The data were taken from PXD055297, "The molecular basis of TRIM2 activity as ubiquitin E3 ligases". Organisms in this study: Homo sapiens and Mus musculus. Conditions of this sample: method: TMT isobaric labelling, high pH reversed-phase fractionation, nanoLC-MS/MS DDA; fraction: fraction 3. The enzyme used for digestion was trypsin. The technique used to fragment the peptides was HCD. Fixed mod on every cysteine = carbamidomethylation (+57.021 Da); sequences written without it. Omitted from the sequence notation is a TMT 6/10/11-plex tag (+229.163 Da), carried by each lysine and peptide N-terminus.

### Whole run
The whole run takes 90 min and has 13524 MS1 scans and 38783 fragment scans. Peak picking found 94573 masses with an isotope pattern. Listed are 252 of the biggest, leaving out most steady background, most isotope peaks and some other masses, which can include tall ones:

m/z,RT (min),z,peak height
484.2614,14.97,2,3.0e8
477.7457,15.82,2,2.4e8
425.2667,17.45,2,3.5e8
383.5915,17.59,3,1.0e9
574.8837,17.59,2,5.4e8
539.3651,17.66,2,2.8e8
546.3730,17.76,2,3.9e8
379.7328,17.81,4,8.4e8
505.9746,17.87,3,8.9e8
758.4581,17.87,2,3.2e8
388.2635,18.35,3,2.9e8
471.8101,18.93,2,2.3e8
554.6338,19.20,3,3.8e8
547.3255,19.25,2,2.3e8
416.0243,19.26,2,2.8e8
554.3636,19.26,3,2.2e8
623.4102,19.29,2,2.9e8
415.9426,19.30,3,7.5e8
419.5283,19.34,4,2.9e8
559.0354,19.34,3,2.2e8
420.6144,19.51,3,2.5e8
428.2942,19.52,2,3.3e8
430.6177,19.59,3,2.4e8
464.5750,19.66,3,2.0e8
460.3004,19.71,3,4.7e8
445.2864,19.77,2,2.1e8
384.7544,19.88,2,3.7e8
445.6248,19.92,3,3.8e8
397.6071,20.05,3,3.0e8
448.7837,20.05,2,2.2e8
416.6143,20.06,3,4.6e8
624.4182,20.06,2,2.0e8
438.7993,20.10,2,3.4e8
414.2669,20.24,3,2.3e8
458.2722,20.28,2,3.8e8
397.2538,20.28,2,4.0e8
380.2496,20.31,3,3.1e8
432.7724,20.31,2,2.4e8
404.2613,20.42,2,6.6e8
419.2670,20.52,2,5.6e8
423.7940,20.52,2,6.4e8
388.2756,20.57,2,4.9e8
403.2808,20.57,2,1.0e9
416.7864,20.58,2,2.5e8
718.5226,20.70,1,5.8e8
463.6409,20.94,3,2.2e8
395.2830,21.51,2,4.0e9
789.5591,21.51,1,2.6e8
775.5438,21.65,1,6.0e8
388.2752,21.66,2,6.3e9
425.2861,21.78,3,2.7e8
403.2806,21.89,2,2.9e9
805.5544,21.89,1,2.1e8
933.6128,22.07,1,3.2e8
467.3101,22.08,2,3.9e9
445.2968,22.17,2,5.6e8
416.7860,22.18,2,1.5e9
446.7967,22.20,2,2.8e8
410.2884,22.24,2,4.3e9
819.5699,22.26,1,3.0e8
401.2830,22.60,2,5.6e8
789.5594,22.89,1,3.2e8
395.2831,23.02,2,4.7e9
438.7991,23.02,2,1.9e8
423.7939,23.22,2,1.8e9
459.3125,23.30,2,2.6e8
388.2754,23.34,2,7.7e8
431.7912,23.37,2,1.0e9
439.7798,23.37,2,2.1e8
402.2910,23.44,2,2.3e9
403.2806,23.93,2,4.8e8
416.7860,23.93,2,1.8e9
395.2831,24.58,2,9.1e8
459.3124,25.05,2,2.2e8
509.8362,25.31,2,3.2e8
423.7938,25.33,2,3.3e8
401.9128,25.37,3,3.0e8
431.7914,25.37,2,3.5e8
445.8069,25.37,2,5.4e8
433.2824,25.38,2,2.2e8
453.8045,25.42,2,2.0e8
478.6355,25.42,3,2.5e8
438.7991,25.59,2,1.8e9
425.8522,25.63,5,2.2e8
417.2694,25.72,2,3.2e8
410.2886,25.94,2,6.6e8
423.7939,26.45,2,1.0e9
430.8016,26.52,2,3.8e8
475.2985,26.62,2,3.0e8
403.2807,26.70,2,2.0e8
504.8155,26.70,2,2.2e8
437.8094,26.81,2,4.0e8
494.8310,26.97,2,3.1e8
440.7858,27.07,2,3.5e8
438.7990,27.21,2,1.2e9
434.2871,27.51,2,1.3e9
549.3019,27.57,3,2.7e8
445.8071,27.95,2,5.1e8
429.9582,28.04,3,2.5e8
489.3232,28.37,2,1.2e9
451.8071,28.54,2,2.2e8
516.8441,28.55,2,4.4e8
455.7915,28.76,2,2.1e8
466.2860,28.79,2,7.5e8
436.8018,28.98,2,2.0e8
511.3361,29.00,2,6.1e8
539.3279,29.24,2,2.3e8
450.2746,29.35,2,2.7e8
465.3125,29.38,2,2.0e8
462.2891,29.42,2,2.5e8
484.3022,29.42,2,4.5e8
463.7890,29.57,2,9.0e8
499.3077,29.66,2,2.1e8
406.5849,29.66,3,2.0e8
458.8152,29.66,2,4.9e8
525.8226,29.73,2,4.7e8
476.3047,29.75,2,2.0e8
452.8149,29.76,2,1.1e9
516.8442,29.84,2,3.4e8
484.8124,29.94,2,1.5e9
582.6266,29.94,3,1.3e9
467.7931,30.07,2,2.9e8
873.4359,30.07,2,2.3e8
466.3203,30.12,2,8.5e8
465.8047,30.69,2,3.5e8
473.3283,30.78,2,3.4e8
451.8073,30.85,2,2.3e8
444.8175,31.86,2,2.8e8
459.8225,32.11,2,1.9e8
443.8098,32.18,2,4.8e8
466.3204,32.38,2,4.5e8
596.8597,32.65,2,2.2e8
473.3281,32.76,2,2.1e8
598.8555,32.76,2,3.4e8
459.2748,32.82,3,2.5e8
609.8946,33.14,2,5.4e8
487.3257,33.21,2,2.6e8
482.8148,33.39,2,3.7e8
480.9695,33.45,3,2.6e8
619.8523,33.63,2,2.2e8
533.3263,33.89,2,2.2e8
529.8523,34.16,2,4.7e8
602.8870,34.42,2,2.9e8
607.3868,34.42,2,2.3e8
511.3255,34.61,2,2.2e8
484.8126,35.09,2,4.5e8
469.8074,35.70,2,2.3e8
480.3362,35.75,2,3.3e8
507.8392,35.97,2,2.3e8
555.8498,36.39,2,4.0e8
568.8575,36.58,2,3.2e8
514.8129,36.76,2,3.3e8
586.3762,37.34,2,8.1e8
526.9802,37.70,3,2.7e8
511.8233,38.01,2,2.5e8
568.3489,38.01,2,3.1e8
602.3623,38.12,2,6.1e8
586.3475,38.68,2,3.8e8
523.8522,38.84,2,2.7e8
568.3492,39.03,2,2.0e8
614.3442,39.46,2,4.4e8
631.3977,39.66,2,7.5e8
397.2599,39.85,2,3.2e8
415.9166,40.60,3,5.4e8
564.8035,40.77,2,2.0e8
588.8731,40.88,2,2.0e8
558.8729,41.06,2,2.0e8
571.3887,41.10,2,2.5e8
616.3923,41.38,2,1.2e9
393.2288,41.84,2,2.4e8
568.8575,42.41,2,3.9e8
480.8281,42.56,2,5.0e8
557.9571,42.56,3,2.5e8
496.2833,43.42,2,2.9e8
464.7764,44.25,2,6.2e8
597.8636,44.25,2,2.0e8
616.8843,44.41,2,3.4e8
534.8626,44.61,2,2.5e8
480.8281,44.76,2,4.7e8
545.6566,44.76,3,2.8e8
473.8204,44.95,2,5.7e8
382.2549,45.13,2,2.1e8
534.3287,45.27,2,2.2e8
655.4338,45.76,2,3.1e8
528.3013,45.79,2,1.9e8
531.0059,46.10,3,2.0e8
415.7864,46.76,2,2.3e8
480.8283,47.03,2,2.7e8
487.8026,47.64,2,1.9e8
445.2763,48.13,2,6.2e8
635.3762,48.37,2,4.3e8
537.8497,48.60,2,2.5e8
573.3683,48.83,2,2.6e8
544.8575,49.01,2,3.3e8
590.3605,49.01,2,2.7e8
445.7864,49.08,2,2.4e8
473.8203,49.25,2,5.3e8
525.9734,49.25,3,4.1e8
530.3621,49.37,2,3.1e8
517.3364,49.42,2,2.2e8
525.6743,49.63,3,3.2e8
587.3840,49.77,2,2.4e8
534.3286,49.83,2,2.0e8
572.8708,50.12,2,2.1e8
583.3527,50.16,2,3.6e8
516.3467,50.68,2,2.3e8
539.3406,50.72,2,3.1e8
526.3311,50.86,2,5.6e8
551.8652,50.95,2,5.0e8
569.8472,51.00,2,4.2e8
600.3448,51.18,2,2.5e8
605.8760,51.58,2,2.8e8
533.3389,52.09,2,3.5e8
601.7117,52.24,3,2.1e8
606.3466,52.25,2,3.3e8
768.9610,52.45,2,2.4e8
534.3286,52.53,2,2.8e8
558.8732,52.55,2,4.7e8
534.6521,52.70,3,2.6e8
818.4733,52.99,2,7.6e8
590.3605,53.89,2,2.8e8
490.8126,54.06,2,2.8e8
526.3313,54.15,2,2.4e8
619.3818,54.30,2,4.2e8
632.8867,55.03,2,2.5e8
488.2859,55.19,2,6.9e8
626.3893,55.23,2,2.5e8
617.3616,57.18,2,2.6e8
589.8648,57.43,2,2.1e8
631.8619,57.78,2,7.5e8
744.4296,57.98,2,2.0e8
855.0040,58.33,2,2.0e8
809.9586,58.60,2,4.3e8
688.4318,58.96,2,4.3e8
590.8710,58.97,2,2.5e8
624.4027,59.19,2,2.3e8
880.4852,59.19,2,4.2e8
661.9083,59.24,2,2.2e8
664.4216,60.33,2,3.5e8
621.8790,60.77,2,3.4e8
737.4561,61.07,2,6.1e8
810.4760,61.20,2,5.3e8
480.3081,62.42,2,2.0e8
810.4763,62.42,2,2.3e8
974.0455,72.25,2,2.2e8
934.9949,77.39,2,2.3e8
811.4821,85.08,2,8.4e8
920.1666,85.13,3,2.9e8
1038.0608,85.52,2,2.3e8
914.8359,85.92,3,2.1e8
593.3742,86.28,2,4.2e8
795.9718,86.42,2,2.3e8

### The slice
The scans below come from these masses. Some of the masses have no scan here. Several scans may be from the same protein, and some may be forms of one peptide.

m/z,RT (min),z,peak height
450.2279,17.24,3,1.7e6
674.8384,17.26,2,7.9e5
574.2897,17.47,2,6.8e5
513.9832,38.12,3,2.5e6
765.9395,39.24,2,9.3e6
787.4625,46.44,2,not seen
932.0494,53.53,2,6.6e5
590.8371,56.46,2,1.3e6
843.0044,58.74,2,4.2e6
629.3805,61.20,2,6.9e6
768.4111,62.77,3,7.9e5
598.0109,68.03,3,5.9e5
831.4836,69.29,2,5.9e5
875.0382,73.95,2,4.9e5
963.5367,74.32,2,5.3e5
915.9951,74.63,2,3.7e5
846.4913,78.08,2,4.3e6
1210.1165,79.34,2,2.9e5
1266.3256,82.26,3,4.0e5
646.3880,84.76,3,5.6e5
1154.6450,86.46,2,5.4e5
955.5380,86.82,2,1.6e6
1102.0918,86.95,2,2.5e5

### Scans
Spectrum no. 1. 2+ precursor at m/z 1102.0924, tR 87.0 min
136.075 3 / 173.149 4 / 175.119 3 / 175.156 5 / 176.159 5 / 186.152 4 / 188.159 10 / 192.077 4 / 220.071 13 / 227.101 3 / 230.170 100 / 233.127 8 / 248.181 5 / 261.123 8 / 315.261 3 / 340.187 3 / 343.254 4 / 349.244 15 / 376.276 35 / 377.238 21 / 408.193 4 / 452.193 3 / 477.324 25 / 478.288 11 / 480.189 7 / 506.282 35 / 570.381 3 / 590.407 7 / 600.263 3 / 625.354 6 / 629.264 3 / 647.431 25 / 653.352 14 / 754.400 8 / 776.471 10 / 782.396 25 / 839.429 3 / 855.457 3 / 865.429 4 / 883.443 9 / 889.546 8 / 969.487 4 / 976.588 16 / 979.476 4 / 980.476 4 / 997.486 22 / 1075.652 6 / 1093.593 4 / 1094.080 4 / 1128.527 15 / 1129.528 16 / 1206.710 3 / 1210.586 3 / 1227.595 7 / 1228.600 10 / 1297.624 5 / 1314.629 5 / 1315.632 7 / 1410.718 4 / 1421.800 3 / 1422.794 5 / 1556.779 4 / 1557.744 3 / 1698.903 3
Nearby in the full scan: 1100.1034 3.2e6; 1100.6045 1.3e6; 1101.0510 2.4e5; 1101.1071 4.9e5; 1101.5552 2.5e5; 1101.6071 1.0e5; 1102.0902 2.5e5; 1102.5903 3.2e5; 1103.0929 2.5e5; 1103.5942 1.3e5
Best candidate: FEFETNMVSLEGLTK
Est. probability: 99%
Next best: n/a
Marked peaks: 376.276: y1; 477.324: y2; 590.407: y3; 647.431: y4; 776.471: y5; 889.546: y6; 976.588: y7; 1075.652: y8; 1206.710: y9; 1421.800: y11; 377.238: b1; 506.282: b2; 653.352: b3; 782.396: b4; 883.443: b5; 997.486: b6; 1128.527: b7; 1227.595: b8; 1314.629: b9; 865.429: b5-H2O; 979.476: b6-H2O; 349.244: a1; 478.288: a2; 625.354: a3; 754.400: a4; 969.487: a6; 1093.593: precursor-NH3 2+; 230.170: cleaved tag; 980.476: b6-H2O iso1; 1129.528: b7 iso1; 1228.600: b8 iso1; 1315.632: b9 iso1; 1422.794: y11 iso1

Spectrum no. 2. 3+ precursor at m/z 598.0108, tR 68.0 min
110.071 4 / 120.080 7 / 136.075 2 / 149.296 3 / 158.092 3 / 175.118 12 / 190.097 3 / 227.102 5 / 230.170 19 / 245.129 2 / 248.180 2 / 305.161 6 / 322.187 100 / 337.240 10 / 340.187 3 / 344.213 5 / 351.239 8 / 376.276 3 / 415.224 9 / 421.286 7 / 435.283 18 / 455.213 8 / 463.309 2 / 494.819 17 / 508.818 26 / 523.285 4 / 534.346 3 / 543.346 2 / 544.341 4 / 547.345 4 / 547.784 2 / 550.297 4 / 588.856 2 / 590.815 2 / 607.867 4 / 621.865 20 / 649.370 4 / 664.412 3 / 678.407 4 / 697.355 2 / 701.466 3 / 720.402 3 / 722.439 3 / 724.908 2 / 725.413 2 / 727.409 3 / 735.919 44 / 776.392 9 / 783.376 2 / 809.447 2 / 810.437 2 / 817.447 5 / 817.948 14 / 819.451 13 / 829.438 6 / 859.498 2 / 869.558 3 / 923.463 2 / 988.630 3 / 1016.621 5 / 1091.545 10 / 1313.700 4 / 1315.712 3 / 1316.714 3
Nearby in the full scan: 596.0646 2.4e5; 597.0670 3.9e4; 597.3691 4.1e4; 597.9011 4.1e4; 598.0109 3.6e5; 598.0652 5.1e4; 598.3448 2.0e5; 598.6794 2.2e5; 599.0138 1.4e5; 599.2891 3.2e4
Best candidate: NKPAFPELDFR
Est. probability: 99%
Next best: n/a
Marked peaks: 175.118: y1; 322.187: y2; 550.297: y4; 776.392: y6; 923.463: y7; 1091.545: y9; 724.908: y10 2+; 344.213: b1; 701.466: b2; 351.239: b2 2+; 869.558: b4; 435.283: b4 2+; 1016.621: b5; 508.818: b5 2+; 621.865: b7 2+; 678.407: b8 2+; 735.919: b9 2+; 809.447: b10 2+; 158.092: y1-NH3; 305.161: y2-NH3; 727.409: b9-NH3 2+; 988.630: a5; 227.102: int. PE; 245.129: int. FP; 340.187: int. PEL; 455.213: int. PELD; 120.080: Imm-F; 230.170: cleaved tag; 725.413: y10 2+ iso1

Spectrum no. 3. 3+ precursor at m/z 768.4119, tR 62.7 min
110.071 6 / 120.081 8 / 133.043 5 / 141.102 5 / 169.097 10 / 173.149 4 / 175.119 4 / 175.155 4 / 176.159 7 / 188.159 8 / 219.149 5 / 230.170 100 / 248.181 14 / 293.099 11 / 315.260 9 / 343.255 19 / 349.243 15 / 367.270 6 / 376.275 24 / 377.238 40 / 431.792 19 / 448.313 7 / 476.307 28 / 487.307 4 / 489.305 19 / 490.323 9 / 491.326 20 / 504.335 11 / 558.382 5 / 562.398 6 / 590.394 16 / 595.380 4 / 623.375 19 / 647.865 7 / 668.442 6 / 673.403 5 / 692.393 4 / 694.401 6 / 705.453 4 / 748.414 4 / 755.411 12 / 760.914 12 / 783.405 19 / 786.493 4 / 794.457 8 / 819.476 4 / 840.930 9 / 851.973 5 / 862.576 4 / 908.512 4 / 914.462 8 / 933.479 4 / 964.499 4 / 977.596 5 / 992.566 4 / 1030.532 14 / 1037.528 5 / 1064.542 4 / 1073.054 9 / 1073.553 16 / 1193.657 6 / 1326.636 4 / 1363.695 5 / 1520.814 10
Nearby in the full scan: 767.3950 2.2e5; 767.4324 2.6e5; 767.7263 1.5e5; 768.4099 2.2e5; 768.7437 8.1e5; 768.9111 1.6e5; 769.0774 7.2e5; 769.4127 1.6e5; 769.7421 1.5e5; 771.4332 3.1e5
Best candidate: FVFCPETTDDEKK
Est. probability: 99%
Next best: n/a
Marked peaks: 376.275: y1; 367.270: y2 2+; 862.576: y3; 431.792: y3 2+; 977.596: y4; 489.305: y4 2+; 647.865: y7 2+; 1520.814: y9; 760.914: y9 2+; 840.930: y10 2+; 914.462: y11 2+; 377.238: b1; 476.307: b2; 623.375: b3; 783.405: b4; 349.243: a1; 448.313: a2; 595.380: a3; 755.411: a4; 120.081: Imm-F; 133.043: Imm-C(cam); 230.170: cleaved tag

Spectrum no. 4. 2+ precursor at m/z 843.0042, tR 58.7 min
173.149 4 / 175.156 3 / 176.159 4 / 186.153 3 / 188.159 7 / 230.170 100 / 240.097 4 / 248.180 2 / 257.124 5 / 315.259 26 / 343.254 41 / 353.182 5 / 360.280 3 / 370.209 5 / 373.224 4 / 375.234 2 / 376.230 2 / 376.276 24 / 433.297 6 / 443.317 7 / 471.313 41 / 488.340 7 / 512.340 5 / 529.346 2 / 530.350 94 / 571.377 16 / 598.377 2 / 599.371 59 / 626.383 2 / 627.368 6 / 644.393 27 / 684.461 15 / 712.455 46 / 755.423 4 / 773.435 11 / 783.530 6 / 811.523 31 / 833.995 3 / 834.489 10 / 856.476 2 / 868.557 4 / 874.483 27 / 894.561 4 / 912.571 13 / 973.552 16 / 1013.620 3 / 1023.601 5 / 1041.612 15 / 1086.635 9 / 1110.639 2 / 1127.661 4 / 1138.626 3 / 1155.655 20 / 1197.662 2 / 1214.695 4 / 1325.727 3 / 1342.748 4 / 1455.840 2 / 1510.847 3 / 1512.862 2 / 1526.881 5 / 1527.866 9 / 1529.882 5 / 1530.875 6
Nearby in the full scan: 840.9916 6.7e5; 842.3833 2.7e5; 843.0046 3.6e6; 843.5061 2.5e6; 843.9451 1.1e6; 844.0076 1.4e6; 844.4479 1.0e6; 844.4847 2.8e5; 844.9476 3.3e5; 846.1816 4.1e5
Best candidate: LQQLVTENPGK
Est. probability: 99%
Next best: n/a
Marked peaks: 376.276: y1; 433.297: y2; 530.350: y3; 644.393: y4; 773.435: y5; 874.483: y6; 973.552: y7; 1086.635: y8; 1214.695: y9; 1342.748: y10; 343.254: b1; 471.313: b2; 599.371: b3; 712.455: b4; 811.523: b5; 912.571: b6; 1041.612: b7; 1155.655: b8; 512.340: y3-H2O; 626.383: y4-H2O; 627.368: y4-NH3; 755.423: y5-H2O; 856.476: y6-H2O; 1197.662: y9-NH3; 1325.727: y10-NH3; 894.561: b6-H2O; 1023.601: b7-H2O; 1138.626: b8-NH3; 315.259: a1; 443.317: a2; 571.377: a3; 684.461: a4; 783.530: a5; 1013.620: a7; 1127.661: a8; 833.995: precursor-H2O 2+; 834.489: precursor-NH3 2+; 257.124: int. QQ; 370.209: int. QQL; 230.170: cleaved tag

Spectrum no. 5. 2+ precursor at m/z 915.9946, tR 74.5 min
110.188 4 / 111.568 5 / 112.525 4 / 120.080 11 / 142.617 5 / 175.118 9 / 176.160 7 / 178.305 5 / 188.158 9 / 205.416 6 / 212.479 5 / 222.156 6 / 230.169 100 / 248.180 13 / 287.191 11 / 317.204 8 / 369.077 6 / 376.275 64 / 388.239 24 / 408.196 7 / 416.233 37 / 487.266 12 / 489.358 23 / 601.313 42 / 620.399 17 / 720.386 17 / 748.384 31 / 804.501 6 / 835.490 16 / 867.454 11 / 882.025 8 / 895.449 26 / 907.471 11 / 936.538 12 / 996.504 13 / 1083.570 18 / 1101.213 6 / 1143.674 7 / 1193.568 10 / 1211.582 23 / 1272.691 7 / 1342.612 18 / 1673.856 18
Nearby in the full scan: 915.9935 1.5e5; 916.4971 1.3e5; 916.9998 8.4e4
Best candidate: GEANFFTSQMIK
Est. probability: 99%
Next best: n/a
Marked peaks: 376.275: y1; 489.358: y2; 620.399: y3; 835.490: y5; 936.538: y6; 287.191: b1; 416.233: b2; 487.266: b3; 601.313: b4; 748.384: b5; 895.449: b6; 996.504: b7; 1211.582: b9; 1193.568: b9-H2O; 388.239: a2; 720.386: a5; 867.454: a6; 907.471: precursor-NH3 2+; 120.080: Imm-F; 230.169: cleaved tag

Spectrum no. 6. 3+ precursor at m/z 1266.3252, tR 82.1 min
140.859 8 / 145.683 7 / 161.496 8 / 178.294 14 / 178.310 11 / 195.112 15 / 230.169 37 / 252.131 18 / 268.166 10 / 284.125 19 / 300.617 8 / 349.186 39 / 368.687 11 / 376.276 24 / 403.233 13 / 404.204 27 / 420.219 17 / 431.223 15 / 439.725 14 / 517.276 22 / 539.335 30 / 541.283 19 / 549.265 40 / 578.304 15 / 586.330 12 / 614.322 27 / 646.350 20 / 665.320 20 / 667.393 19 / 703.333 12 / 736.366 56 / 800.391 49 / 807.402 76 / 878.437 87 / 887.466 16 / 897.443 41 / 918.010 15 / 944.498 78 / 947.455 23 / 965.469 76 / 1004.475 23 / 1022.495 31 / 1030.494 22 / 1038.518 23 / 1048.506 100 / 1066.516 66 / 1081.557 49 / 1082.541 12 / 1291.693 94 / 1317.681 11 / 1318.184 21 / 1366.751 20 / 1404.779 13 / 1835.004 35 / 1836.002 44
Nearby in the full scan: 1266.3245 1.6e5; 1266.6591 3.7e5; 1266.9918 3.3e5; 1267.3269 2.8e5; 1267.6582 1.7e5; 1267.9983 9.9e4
Best candidate: SSSSSAAASTPPPGPPAPADPLGYLPLHGGYQYK
Est. probability: 99%
Next best: n/a
Marked peaks: 376.276: y1; 539.335: y2; 667.393: y3; 944.498: y6; 1081.557: y7; 541.283: y7 2+; 1291.693: y9; 646.350: y9 2+; 1404.779: y10; 1835.004: y14; 918.010: y14 2+; 1317.681: y23 2+; 665.320: b5; 736.366: b6; 807.402: b7; 878.437: b8; 965.469: b9; 1066.516: b10; 947.455: b9-H2O; 1048.506: b10-H2O; 1038.518: a10; 195.112: int. PP; 252.131: int. PPG; 268.166: int. PLG; 284.125: int. PAD; 349.186: int. PPPG; 420.219: int. PGPPA; 517.276: int. PPGPPA; 549.265: int. PPAPAD; 230.169: cleaved tag; 1318.184: y23 2+ iso1; 1836.002: y14 iso1

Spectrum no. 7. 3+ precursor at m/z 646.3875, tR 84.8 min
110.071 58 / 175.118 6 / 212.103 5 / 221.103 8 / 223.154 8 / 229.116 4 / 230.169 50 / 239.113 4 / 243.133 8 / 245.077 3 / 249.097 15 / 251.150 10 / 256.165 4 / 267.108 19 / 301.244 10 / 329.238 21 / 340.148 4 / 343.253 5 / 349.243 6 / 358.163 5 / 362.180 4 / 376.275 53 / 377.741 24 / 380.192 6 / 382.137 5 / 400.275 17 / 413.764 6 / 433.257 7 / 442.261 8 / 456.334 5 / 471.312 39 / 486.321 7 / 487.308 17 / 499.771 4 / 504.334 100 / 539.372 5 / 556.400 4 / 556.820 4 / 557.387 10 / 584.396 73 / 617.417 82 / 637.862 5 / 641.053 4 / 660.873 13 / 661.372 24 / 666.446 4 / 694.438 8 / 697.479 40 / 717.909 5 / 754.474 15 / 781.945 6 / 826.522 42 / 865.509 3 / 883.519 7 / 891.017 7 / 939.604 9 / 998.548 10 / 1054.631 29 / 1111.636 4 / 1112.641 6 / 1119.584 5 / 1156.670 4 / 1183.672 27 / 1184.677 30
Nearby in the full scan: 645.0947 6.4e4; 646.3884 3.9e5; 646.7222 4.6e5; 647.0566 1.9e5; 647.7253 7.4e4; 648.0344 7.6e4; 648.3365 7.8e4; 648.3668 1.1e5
Best candidate: VAAILELDEHLQK
Est. probability: 99%
Next best: n/a
Marked peaks: 376.275: y1; 504.334: y2; 617.417: y3; 754.474: y4; 377.741: y4 2+; 883.519: y5; 442.261: y5 2+; 998.548: y6; 499.771: y6 2+; 1111.636: y7; 329.238: b1; 400.275: b2; 471.312: b3; 584.396: b4; 697.479: b5; 826.522: b6; 939.604: b7; 1054.631: b8; 1183.672: b9; 660.873: b10 2+; 486.321: y2-H2O; 487.308: y2-NH3; 865.509: y5-H2O; 433.257: y5-H2O 2+; 301.244: a1; 556.400: a4; 223.154: int. HL-CO; 229.116: int. LD; 239.113: int. EH-CO; 243.133: int. LE; 245.077: int. DE; 249.097: int. EH-H2O; 251.150: int. HL; 256.165: int. AAI; 267.108: int. EH; 340.148: int. ELD-H2O; 358.163: int. ELD; 362.180: int. EHL-H2O; 380.192: int. EHL; 382.137: int. DEH; 110.071: Imm-H; 230.169: cleaved tag; 1184.677: b9 iso1

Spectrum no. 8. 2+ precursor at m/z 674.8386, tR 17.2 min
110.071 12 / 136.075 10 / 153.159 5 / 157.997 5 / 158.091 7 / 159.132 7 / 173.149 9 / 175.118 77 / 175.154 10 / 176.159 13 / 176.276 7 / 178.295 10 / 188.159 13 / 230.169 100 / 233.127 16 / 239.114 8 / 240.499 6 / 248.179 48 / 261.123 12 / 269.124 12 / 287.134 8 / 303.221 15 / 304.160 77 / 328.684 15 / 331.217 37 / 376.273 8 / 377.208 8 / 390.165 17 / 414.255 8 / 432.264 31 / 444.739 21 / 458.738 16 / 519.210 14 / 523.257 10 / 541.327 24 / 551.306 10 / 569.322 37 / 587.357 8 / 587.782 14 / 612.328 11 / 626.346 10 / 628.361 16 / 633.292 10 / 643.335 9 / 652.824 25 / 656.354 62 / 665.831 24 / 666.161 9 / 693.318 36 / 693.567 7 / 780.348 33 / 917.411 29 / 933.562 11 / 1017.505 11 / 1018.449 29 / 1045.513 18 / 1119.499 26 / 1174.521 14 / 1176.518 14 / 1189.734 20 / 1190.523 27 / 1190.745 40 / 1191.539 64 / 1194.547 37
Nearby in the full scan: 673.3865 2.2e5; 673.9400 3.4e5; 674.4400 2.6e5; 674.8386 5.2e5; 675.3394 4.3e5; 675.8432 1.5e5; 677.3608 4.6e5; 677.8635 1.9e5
Best candidate: TTHSPYEER
Est. probability: 99%
Next best: n/a
Marked peaks: 175.118: y1; 304.160: y2; 693.318: y5; 780.348: y6; 917.411: y7; 1018.449: y8; 331.217: b1; 432.264: b2; 569.322: b3; 656.354: b4; 328.684: b4 2+; 377.208: b5 2+; 458.738: b6 2+; 1045.513: b7; 523.257: b7 2+; 587.782: b8 2+; 158.091: y1-NH3; 287.134: y2-NH3; 414.255: b2-H2O; 551.306: b3-H2O; 303.221: a1; 541.327: a3; 628.361: a4; 665.831: precursor-H2O 2+; 233.127: int. PY-CO; 239.114: int. TH; 261.123: int. PY; 390.165: int. PYE; 519.210: int. PYEE; 110.071: Imm-H; 136.075: Imm-Y; 230.169: cleaved tag

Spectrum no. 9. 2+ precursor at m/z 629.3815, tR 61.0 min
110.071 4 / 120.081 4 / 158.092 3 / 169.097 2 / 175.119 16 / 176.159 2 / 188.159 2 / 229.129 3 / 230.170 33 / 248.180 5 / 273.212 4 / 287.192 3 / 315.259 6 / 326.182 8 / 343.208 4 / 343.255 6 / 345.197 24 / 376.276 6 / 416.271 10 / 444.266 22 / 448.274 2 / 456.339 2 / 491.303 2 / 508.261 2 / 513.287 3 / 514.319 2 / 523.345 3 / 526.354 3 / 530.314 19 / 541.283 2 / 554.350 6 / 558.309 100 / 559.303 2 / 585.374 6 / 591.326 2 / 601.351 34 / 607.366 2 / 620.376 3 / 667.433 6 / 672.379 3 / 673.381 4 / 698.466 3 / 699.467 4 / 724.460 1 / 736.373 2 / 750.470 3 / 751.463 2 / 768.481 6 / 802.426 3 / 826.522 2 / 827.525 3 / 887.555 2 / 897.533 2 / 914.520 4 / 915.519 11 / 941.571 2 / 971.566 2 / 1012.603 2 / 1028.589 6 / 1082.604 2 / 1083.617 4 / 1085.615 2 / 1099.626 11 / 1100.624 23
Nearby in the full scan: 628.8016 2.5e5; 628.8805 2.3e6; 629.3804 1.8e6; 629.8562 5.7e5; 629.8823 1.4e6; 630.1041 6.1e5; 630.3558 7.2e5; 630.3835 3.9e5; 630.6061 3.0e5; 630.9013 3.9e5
Best candidate: GGPILTFPAR
Est. probability: 99%
Next best: n/a
Marked peaks: 175.119: y1; 343.208: y3; 591.326: y5; 971.566: y9; 287.192: b1; 554.350: b4; 667.433: b5; 768.481: b6; 1012.603: b8; 158.092: y1-NH3; 229.129: y2-NH3; 326.182: y3-NH3; 750.470: b6-H2O; 897.533: b7-H2O; 526.354: a4; 620.376: precursor-H2O 2+; 120.081: Imm-F; 230.170: cleaved tag

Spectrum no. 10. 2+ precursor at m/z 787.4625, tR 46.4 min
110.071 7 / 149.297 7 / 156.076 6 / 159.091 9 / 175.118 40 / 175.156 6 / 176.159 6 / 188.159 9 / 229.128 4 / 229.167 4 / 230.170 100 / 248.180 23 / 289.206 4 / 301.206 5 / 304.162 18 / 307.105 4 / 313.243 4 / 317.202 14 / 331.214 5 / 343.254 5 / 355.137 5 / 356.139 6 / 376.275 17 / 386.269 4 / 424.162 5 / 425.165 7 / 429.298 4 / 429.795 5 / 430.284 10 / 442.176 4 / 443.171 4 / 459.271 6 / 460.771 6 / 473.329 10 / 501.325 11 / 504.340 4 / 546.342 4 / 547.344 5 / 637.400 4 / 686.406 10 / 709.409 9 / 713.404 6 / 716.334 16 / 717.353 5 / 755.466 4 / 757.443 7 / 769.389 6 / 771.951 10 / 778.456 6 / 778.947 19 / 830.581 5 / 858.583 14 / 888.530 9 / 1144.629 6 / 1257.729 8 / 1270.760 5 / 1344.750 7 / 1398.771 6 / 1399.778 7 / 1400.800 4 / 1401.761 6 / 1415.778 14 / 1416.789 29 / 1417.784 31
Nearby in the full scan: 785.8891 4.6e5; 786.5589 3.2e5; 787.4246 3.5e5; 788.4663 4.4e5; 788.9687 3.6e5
Best candidate: SIAKPWEER
Est. probability: 95%
Next best: n/a
Marked peaks: 175.118: y1; 304.162: y2; 716.334: y5; 1144.629: y7; 1257.729: y8; 317.202: b1; 430.284: b2; 501.325: b3; 858.583: b4; 429.795: b4 2+; 1270.760: b7; 1399.778: b8; 289.206: a1; 473.329: a3; 830.581: a4; 778.456: precursor-H2O 2+; 778.947: precursor-NH3 2+; 159.091: Imm-W; 230.170: cleaved tag

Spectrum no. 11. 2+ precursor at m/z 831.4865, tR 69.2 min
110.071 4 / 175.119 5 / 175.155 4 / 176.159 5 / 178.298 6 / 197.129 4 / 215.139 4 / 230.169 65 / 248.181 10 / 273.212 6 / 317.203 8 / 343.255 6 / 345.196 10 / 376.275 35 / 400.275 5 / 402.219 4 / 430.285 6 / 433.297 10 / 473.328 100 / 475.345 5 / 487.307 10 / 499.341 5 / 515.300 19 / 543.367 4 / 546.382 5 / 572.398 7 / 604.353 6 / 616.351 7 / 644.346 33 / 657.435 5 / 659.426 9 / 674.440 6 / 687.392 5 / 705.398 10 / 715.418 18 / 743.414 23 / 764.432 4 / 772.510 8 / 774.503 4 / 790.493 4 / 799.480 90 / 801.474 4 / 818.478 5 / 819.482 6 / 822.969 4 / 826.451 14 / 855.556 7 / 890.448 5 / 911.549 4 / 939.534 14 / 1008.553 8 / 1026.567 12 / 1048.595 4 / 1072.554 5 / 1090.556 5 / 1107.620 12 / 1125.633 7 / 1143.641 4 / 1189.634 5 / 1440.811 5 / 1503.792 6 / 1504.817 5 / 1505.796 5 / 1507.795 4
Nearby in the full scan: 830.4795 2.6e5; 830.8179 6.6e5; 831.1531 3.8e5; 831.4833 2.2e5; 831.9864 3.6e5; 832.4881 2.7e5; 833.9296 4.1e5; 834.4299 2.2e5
Best candidate: DGLEVM(ox)LSVPK
Est. probability: 90%
Next best: n/a
Marked peaks: 376.275: y1; 473.328: y2; 572.398: y3; 659.426: y4; 772.510: y5; 345.196: b1; 402.219: b2; 515.300: b3; 644.346: b4; 743.414: b5; 890.448: b6; 1090.556: b8; 1189.634: b9; 826.451: b6-CH4SO; 939.534: b7-CH4SO; 1026.567: b8-CH4SO; 1072.554: b8-H2O; 1125.633: b9-CH4SO; 317.203: a1; 487.307: a3; 616.351: a4; 715.418: a5; 799.480: precursor-CH4SO 2+; 822.969: precursor-NH3 2+; 230.169: cleaved tag

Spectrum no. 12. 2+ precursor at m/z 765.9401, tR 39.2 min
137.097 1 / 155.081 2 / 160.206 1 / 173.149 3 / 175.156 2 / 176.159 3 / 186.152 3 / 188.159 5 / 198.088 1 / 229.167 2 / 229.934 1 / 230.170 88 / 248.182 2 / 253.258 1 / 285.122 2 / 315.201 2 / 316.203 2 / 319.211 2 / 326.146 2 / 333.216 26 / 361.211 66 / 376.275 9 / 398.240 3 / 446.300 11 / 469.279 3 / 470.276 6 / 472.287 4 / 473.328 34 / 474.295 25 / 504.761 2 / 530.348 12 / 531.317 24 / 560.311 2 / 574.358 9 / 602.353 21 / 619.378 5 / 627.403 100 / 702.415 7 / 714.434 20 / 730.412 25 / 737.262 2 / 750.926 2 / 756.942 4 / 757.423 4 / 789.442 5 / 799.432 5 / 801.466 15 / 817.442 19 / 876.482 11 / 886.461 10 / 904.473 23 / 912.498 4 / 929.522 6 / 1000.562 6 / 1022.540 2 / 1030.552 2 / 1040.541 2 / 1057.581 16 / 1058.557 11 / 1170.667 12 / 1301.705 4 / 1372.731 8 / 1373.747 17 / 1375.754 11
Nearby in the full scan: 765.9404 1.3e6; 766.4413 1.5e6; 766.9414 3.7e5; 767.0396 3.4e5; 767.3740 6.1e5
Best candidate: MIGAQSSPGPK
Est. probability: 99%
Next best: n/a
Marked peaks: 376.275: y1; 473.328: y2; 530.348: y3; 627.403: y4; 714.434: y5; 801.466: y6; 929.522: y7; 1000.562: y8; 1057.581: y9; 1170.667: y10; 361.211: b1; 474.295: b2; 531.317: b3; 602.353: b4; 730.412: b5; 817.442: b6; 904.473: b7; 1058.557: b9; 912.498: y7-NH3; 799.432: b6-H2O; 886.461: b7-H2O; 1040.541: b9-H2O; 333.216: a1; 446.300: a2; 574.358: a4; 702.415: a5; 876.482: a7; 1030.552: a9; 757.423: precursor-NH3 2+; 155.081: int. PG; 230.170: cleaved tag

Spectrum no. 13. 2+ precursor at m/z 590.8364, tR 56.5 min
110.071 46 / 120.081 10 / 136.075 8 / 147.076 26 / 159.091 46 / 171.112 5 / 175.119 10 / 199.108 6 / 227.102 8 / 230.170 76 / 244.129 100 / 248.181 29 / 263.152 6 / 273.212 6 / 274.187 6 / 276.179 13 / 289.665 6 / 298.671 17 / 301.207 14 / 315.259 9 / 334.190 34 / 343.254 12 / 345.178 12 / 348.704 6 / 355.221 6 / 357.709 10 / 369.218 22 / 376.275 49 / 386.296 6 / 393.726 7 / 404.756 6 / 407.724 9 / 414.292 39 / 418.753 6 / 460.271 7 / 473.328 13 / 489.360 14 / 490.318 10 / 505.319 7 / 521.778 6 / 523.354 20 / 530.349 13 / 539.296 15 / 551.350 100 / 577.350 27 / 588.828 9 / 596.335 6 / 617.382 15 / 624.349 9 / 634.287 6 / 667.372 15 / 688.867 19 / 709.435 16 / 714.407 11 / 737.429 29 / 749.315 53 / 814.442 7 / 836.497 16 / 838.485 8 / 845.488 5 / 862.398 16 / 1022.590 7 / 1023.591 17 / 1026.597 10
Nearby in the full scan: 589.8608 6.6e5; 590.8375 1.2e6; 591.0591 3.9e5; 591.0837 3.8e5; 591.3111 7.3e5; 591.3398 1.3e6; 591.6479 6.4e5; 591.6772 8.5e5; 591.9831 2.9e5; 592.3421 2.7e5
Best candidate: ALHWVTPQ
Est. probability: 99%
Next best: n/a
Marked peaks: 147.076: y1; 244.129: y2; 345.178: y3; 301.207: b1; 414.292: b2; 551.350: b3; 737.429: b4; 369.218: b4 2+; 836.497: b5; 418.753: b5 2+; 227.102: y2-NH3; 460.271: b6-H2O 2+; 273.212: a1; 386.296: a2; 523.354: a3; 709.435: a4; 171.112: int. TP-CO; 199.108: int. TP; 110.071: Imm-H; 159.091: Imm-W; 230.170: cleaved tag

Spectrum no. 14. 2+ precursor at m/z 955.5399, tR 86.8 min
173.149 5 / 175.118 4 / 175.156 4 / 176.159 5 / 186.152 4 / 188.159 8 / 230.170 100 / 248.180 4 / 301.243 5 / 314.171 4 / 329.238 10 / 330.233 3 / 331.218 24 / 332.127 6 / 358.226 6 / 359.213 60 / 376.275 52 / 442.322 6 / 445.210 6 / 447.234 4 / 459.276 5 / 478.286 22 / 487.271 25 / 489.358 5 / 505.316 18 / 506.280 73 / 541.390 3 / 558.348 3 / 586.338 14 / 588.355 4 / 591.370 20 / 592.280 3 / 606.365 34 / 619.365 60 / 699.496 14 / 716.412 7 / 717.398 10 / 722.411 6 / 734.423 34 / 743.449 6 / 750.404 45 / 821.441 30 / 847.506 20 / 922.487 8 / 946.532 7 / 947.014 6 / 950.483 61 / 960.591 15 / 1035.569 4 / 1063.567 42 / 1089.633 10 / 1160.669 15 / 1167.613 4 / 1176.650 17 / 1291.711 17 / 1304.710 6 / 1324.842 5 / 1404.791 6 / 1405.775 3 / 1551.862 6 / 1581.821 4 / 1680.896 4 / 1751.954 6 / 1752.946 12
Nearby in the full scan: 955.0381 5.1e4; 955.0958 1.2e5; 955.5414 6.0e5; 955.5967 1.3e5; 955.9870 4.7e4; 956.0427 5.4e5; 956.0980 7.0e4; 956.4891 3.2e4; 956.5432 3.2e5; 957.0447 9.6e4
Best candidate: EFIMAELIQTEK
Est. probability: 65%
Next best: EFIMAELLQTEK - 35%
The I/L forms fit the peaks equally well.
Marked peaks for the leading candidate: 376.275: y1; 505.316: y2; 606.365: y3; 734.423: y4; 847.506: y5; 960.591: y6; 1089.633: y7; 1160.669: y8; 1291.711: y9; 1404.791: y10; 1551.862: y11; 359.213: b1; 506.280: b2; 619.365: b3; 750.404: b4; 821.441: b5; 950.483: b6; 1063.567: b7; 1176.650: b8; 1304.710: b9; 588.355: y3-H2O; 716.412: y4-H2O; 717.398: y4-NH3; 331.218: a1; 478.286: a2; 591.370: a3; 722.411: a4; 922.487: a6; 1035.569: a7; 946.532: precursor-H2O 2+; 314.171: int. AEL; 332.127: int. MAE; 445.210: int. IMAE; 230.170: cleaved tag

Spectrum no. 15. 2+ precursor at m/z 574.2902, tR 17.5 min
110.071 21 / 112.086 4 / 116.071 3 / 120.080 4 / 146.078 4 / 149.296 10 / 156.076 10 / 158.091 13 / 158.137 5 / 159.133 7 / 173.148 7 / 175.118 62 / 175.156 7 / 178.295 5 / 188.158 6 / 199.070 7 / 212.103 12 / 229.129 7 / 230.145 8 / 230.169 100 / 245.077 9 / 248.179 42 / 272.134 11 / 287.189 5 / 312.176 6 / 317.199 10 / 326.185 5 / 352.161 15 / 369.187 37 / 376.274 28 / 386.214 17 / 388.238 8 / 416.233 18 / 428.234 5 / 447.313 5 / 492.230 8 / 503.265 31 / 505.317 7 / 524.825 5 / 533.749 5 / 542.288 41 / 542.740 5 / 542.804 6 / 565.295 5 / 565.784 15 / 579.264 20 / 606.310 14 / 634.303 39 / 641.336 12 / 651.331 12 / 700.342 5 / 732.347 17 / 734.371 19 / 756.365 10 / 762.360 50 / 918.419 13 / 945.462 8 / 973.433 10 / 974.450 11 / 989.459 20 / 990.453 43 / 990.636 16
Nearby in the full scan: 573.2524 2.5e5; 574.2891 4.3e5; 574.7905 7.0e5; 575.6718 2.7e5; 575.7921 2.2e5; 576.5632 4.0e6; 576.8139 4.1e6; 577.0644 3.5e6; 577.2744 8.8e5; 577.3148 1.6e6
Best candidate: GESMQPNR
Est. probability: 95%
Next best: n/a
Marked peaks: 175.118: y1; 386.214: y3; 732.347: y6; 287.189: b1; 416.233: b2; 503.265: b3; 634.303: b4; 762.360: b5; 158.091: y1-NH3; 272.134: y2-NH3; 369.187: y3-NH3; 388.238: a2; 606.310: a4; 734.371: a5; 565.784: precursor-NH3 2+; 112.086: Imm-R-NH3; 230.169: cleaved tag

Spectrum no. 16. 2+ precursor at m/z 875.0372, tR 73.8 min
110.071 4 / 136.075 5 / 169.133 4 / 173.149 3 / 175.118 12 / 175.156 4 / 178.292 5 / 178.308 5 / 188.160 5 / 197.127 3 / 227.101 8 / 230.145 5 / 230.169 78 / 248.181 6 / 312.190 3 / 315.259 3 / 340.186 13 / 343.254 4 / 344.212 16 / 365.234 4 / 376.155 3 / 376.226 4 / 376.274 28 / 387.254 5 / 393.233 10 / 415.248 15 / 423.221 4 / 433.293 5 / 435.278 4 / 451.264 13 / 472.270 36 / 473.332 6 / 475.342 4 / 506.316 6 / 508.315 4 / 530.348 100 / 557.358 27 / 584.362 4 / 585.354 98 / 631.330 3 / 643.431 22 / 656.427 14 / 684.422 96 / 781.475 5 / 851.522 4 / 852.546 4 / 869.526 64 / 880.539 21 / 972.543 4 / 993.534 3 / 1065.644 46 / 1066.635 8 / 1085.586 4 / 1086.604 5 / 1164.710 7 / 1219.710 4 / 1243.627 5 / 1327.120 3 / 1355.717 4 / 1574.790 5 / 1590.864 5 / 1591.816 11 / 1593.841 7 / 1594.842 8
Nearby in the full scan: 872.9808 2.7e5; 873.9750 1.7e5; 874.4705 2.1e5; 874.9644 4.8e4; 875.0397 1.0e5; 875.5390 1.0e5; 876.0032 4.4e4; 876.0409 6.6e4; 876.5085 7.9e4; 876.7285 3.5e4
Best candidate: NAGLVPVPELPGK
Est. probability: 99%
Next best: n/a
Marked peaks: 376.274: y1; 433.293: y2; 530.348: y3; 643.431: y4; 869.526: y6; 1065.644: y8; 1164.710: y9; 344.212: b1; 415.248: b2; 472.270: b3; 585.354: b4; 684.422: b5; 781.475: b6; 880.539: b7; 1219.710: b10; 851.522: y6-H2O; 387.254: a2; 557.358: a4; 656.427: a5; 852.546: a7; 169.133: int. VP-CO; 197.127: int. VP; 227.101: int. PE; 340.186: int. PEL; 423.221: int. PVPE; 230.169: cleaved tag

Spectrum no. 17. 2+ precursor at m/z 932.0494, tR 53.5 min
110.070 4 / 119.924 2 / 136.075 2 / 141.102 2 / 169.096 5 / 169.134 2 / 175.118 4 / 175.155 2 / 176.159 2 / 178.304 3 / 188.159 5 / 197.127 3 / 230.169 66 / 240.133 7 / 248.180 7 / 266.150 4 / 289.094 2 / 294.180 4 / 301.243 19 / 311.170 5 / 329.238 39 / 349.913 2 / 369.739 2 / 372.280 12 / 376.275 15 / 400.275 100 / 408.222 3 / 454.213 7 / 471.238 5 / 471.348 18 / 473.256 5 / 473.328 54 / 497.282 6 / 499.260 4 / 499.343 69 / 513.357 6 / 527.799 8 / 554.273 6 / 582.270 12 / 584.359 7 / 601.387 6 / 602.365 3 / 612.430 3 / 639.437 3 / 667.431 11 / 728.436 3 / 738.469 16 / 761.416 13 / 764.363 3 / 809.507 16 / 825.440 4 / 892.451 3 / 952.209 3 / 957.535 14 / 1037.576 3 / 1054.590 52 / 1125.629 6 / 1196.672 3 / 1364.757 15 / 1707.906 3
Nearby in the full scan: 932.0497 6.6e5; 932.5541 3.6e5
Best candidate: VAVPAAAPPVCQPK
Est. probability: 99%
Next best: n/a
Marked peaks: 376.275: y1; 473.328: y2; 601.387: y3; 761.416: y4; 957.535: y6; 1054.590: y7; 527.799: y7 2+; 1125.629: y8; 1196.672: y9; 1364.757: y11; 329.238: b1; 400.275: b2; 499.343: b3; 667.431: b5; 738.469: b6; 809.507: b7; 584.359: y3-NH3; 301.243: a1; 372.280: a2; 471.348: a3; 639.437: a5; 141.102: int. PA-CO; 169.096: int. PA; 169.134: int. VP-CO; 197.127: int. VP; 240.133: int. PAA; 266.150: int. APP; 289.094: int. CQ; 294.180: int. PPV; 311.170: int. PAAA; 408.222: int. PAAAP; 454.213: int. PPVC; 582.270: int. PPVCQ; 230.169: cleaved tag

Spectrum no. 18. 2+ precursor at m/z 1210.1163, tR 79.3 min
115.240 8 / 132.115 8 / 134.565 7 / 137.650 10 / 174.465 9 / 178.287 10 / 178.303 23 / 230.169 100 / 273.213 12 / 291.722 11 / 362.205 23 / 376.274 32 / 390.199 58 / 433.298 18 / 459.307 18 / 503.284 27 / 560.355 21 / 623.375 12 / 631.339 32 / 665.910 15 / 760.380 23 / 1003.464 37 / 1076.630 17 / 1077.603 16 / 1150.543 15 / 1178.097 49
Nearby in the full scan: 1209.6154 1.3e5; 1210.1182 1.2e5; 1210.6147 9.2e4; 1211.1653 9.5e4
Best candidate: CIQEQDFQGFAQLTM(ox)K at M+1
Est. probability: 90%
Next best: n/a
Marked peaks: 376.274: y1; 390.199: b1; 503.284: b2; 631.339: b3; 760.380: b4; 1003.464: b6; 1150.543: b7; 459.307: y2-CH4SO; 560.355: y3-CH4SO; 1076.630: y8-CH4SO; 362.205: a1; 230.169: cleaved tag

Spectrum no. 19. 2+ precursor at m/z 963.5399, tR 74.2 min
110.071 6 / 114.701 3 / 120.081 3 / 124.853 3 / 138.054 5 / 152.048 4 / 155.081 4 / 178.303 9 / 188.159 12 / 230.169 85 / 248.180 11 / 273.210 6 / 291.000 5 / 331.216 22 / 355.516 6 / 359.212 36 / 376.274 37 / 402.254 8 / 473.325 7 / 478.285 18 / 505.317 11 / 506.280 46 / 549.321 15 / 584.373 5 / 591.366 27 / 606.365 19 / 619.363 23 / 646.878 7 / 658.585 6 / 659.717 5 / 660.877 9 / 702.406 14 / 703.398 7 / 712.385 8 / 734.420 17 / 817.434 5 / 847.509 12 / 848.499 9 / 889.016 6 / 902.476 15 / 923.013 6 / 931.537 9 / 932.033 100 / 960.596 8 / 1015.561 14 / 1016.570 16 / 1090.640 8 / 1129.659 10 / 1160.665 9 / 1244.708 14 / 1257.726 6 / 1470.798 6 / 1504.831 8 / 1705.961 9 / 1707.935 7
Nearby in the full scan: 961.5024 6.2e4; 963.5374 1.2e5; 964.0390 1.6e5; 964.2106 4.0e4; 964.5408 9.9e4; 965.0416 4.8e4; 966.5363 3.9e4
Best candidate: EFIM(ox)AELIQTEK
Est. probability: 65%
Next best: EFIM(ox)AELLQTEK - 35%
The I/L forms fit the peaks equally well.
Marked peaks for the leading candidate: 376.274: y1; 505.317: y2; 606.365: y3; 734.420: y4; 847.509: y5; 960.596: y6; 1160.665: y8; 359.212: b1; 506.280: b2; 619.363: b3; 902.476: b6-CH4SO; 1015.561: b7-CH4SO; 331.216: a1; 478.285: a2; 591.366: a3; 931.537: precursor-CH4SO 2+; 120.081: Imm-F; 230.169: cleaved tag; 1016.570: b7-CH4SO iso1

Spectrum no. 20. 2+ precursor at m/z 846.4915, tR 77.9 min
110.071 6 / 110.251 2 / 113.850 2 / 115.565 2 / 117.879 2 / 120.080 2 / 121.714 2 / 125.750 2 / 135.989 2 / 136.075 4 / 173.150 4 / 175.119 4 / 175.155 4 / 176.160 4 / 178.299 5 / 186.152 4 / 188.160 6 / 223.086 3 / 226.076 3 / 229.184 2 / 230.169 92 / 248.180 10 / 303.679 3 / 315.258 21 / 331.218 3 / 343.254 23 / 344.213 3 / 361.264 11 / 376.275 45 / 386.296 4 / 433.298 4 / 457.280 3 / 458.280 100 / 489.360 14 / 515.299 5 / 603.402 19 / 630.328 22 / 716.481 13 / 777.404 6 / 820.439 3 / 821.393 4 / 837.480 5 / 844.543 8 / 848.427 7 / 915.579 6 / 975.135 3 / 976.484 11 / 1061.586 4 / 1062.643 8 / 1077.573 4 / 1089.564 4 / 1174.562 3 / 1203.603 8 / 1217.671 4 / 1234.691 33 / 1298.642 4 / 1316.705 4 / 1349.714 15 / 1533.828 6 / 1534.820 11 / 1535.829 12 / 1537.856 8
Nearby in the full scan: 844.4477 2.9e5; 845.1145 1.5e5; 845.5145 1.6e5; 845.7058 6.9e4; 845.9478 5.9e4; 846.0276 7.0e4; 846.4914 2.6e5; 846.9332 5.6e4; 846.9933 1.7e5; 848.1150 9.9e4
Best candidate: no peptide assigned

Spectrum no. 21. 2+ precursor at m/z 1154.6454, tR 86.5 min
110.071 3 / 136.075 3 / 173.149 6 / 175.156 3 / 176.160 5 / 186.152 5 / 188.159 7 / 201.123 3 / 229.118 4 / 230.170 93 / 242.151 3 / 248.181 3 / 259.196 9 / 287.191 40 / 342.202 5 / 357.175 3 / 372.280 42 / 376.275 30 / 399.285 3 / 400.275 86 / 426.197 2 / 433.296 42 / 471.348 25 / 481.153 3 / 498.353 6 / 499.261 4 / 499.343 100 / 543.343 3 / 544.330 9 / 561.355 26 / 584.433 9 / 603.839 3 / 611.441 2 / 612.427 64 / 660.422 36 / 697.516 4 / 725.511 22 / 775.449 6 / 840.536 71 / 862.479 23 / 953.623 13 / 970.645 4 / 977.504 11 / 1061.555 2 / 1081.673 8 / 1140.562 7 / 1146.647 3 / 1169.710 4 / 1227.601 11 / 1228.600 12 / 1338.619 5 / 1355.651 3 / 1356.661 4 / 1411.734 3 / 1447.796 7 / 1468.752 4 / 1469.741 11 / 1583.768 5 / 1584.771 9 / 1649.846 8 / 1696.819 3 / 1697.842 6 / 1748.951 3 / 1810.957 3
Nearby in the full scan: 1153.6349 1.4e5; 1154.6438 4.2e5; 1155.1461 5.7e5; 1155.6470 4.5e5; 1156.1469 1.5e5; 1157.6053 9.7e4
Best candidate: GLVLLDLQSYDSDVQGK
Est. probability: 99%
Next best: n/a
Marked peaks: 376.275: y1; 433.296: y2; 561.355: y3; 660.422: y4; 775.449: y5; 862.479: y6; 977.504: y7; 1140.562: y8; 1227.601: y9; 1355.651: y10; 1468.752: y11; 1583.768: y12; 287.191: b1; 400.275: b2; 499.343: b3; 612.427: b4; 725.511: b5; 840.536: b6; 953.623: b7; 1081.673: b8; 543.343: y3-H2O; 544.330: y3-NH3; 259.196: a1; 372.280: a2; 471.348: a3; 584.433: a4; 697.516: a5; 201.123: int. LD-CO; 229.118: int. LD; 242.151: int. LQ; 342.202: int. LLD; 357.175: int. DLQ; 481.153: int. YDSD; 136.075: Imm-Y; 230.170: cleaved tag; 1228.600: y9 iso1; 1356.661: y10 iso1; 1584.771: y12 iso1

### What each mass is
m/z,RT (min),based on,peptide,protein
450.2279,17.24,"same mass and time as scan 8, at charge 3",TTHSPYEER,Rbm15b
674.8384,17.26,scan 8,TTHSPYEER,Rbm15b
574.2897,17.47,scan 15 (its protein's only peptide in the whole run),GESMQPNR,Eif3g (rests on one peptide)
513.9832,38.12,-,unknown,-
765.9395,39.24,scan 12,MIGAQSSPGPK,Trio
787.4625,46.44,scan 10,SIAKPWEER,Rbm15b
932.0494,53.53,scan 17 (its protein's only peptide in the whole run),VAVPAAAPPVCQPK,Kcnk10 (rests on one peptide)
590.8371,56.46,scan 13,ALHWVTPQ,Rabgef1
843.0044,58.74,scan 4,LQQLVTENPGK,MB21D2
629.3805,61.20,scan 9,GGPILTFPAR,Trio (or a close relative)
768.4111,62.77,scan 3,FVFCPETTDDEKK,Rabgef1
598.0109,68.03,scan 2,NKPAFPELDFR,MB21D2
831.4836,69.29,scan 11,DGLEVM(ox)LSVPK,Trio (or a close relative)
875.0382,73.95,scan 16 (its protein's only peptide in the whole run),NAGLVPVPELPGK,Snx11 (rests on one peptide)
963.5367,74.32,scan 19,EFIM(ox)AELIQTEK (I or L uncertain),Trio (or a close relative)
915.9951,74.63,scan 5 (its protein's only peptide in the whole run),GEANFFTSQMIK,Ints11 (rests on one peptide)
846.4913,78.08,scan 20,unknown,-
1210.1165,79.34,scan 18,CIQEQDFQGFAQLTM(ox)K at M+1,Mvd
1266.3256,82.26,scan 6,SSSSSAAASTPPPGPPAPADPLGYLPLHGGYQYK,Rbm15b
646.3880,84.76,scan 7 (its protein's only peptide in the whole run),VAAILELDEHLQK,Ppp4c (rests on one peptide)
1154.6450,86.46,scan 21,GLVLLDLQSYDSDVQGK,Sms
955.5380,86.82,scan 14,EFIMAELIQTEK (I or L uncertain),Trio (or a close relative)
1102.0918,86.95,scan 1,FEFETNMVSLEGLTK,Trio

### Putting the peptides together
- Scans 1, 9, 11, 12, 14 and 19: 5 peptides of Triple functional domain protein (Trio, Q0KL02). These scans cover residues 84-93, 177-191, 1294-1305, 1452-1462 and 1757-1767 of its 3102 residues. 3 of the peptides could also come from a close relative.
- Scans 2 and 4: 2 peptides of Nucleotidyltransferase MB21D2 (MB21D2, Q8IYB1, Homo sapiens). These scans cover residues 18-28 and 458-468 of its 491 residues.
- Scans 3 and 13: 2 peptides of Rab5 GDP/GTP exchange factor (Rabgef1, Q9JM13). These scans cover residues 222-234 and 244-251 of its 491 residues.
- Scans 6, 8 and 10: 3 peptides of Putative RNA-binding protein 15B (Rbm15b, Q6PHZ5). These scans cover residues 225-258, 582-590 and 603-611 of its 887 residues.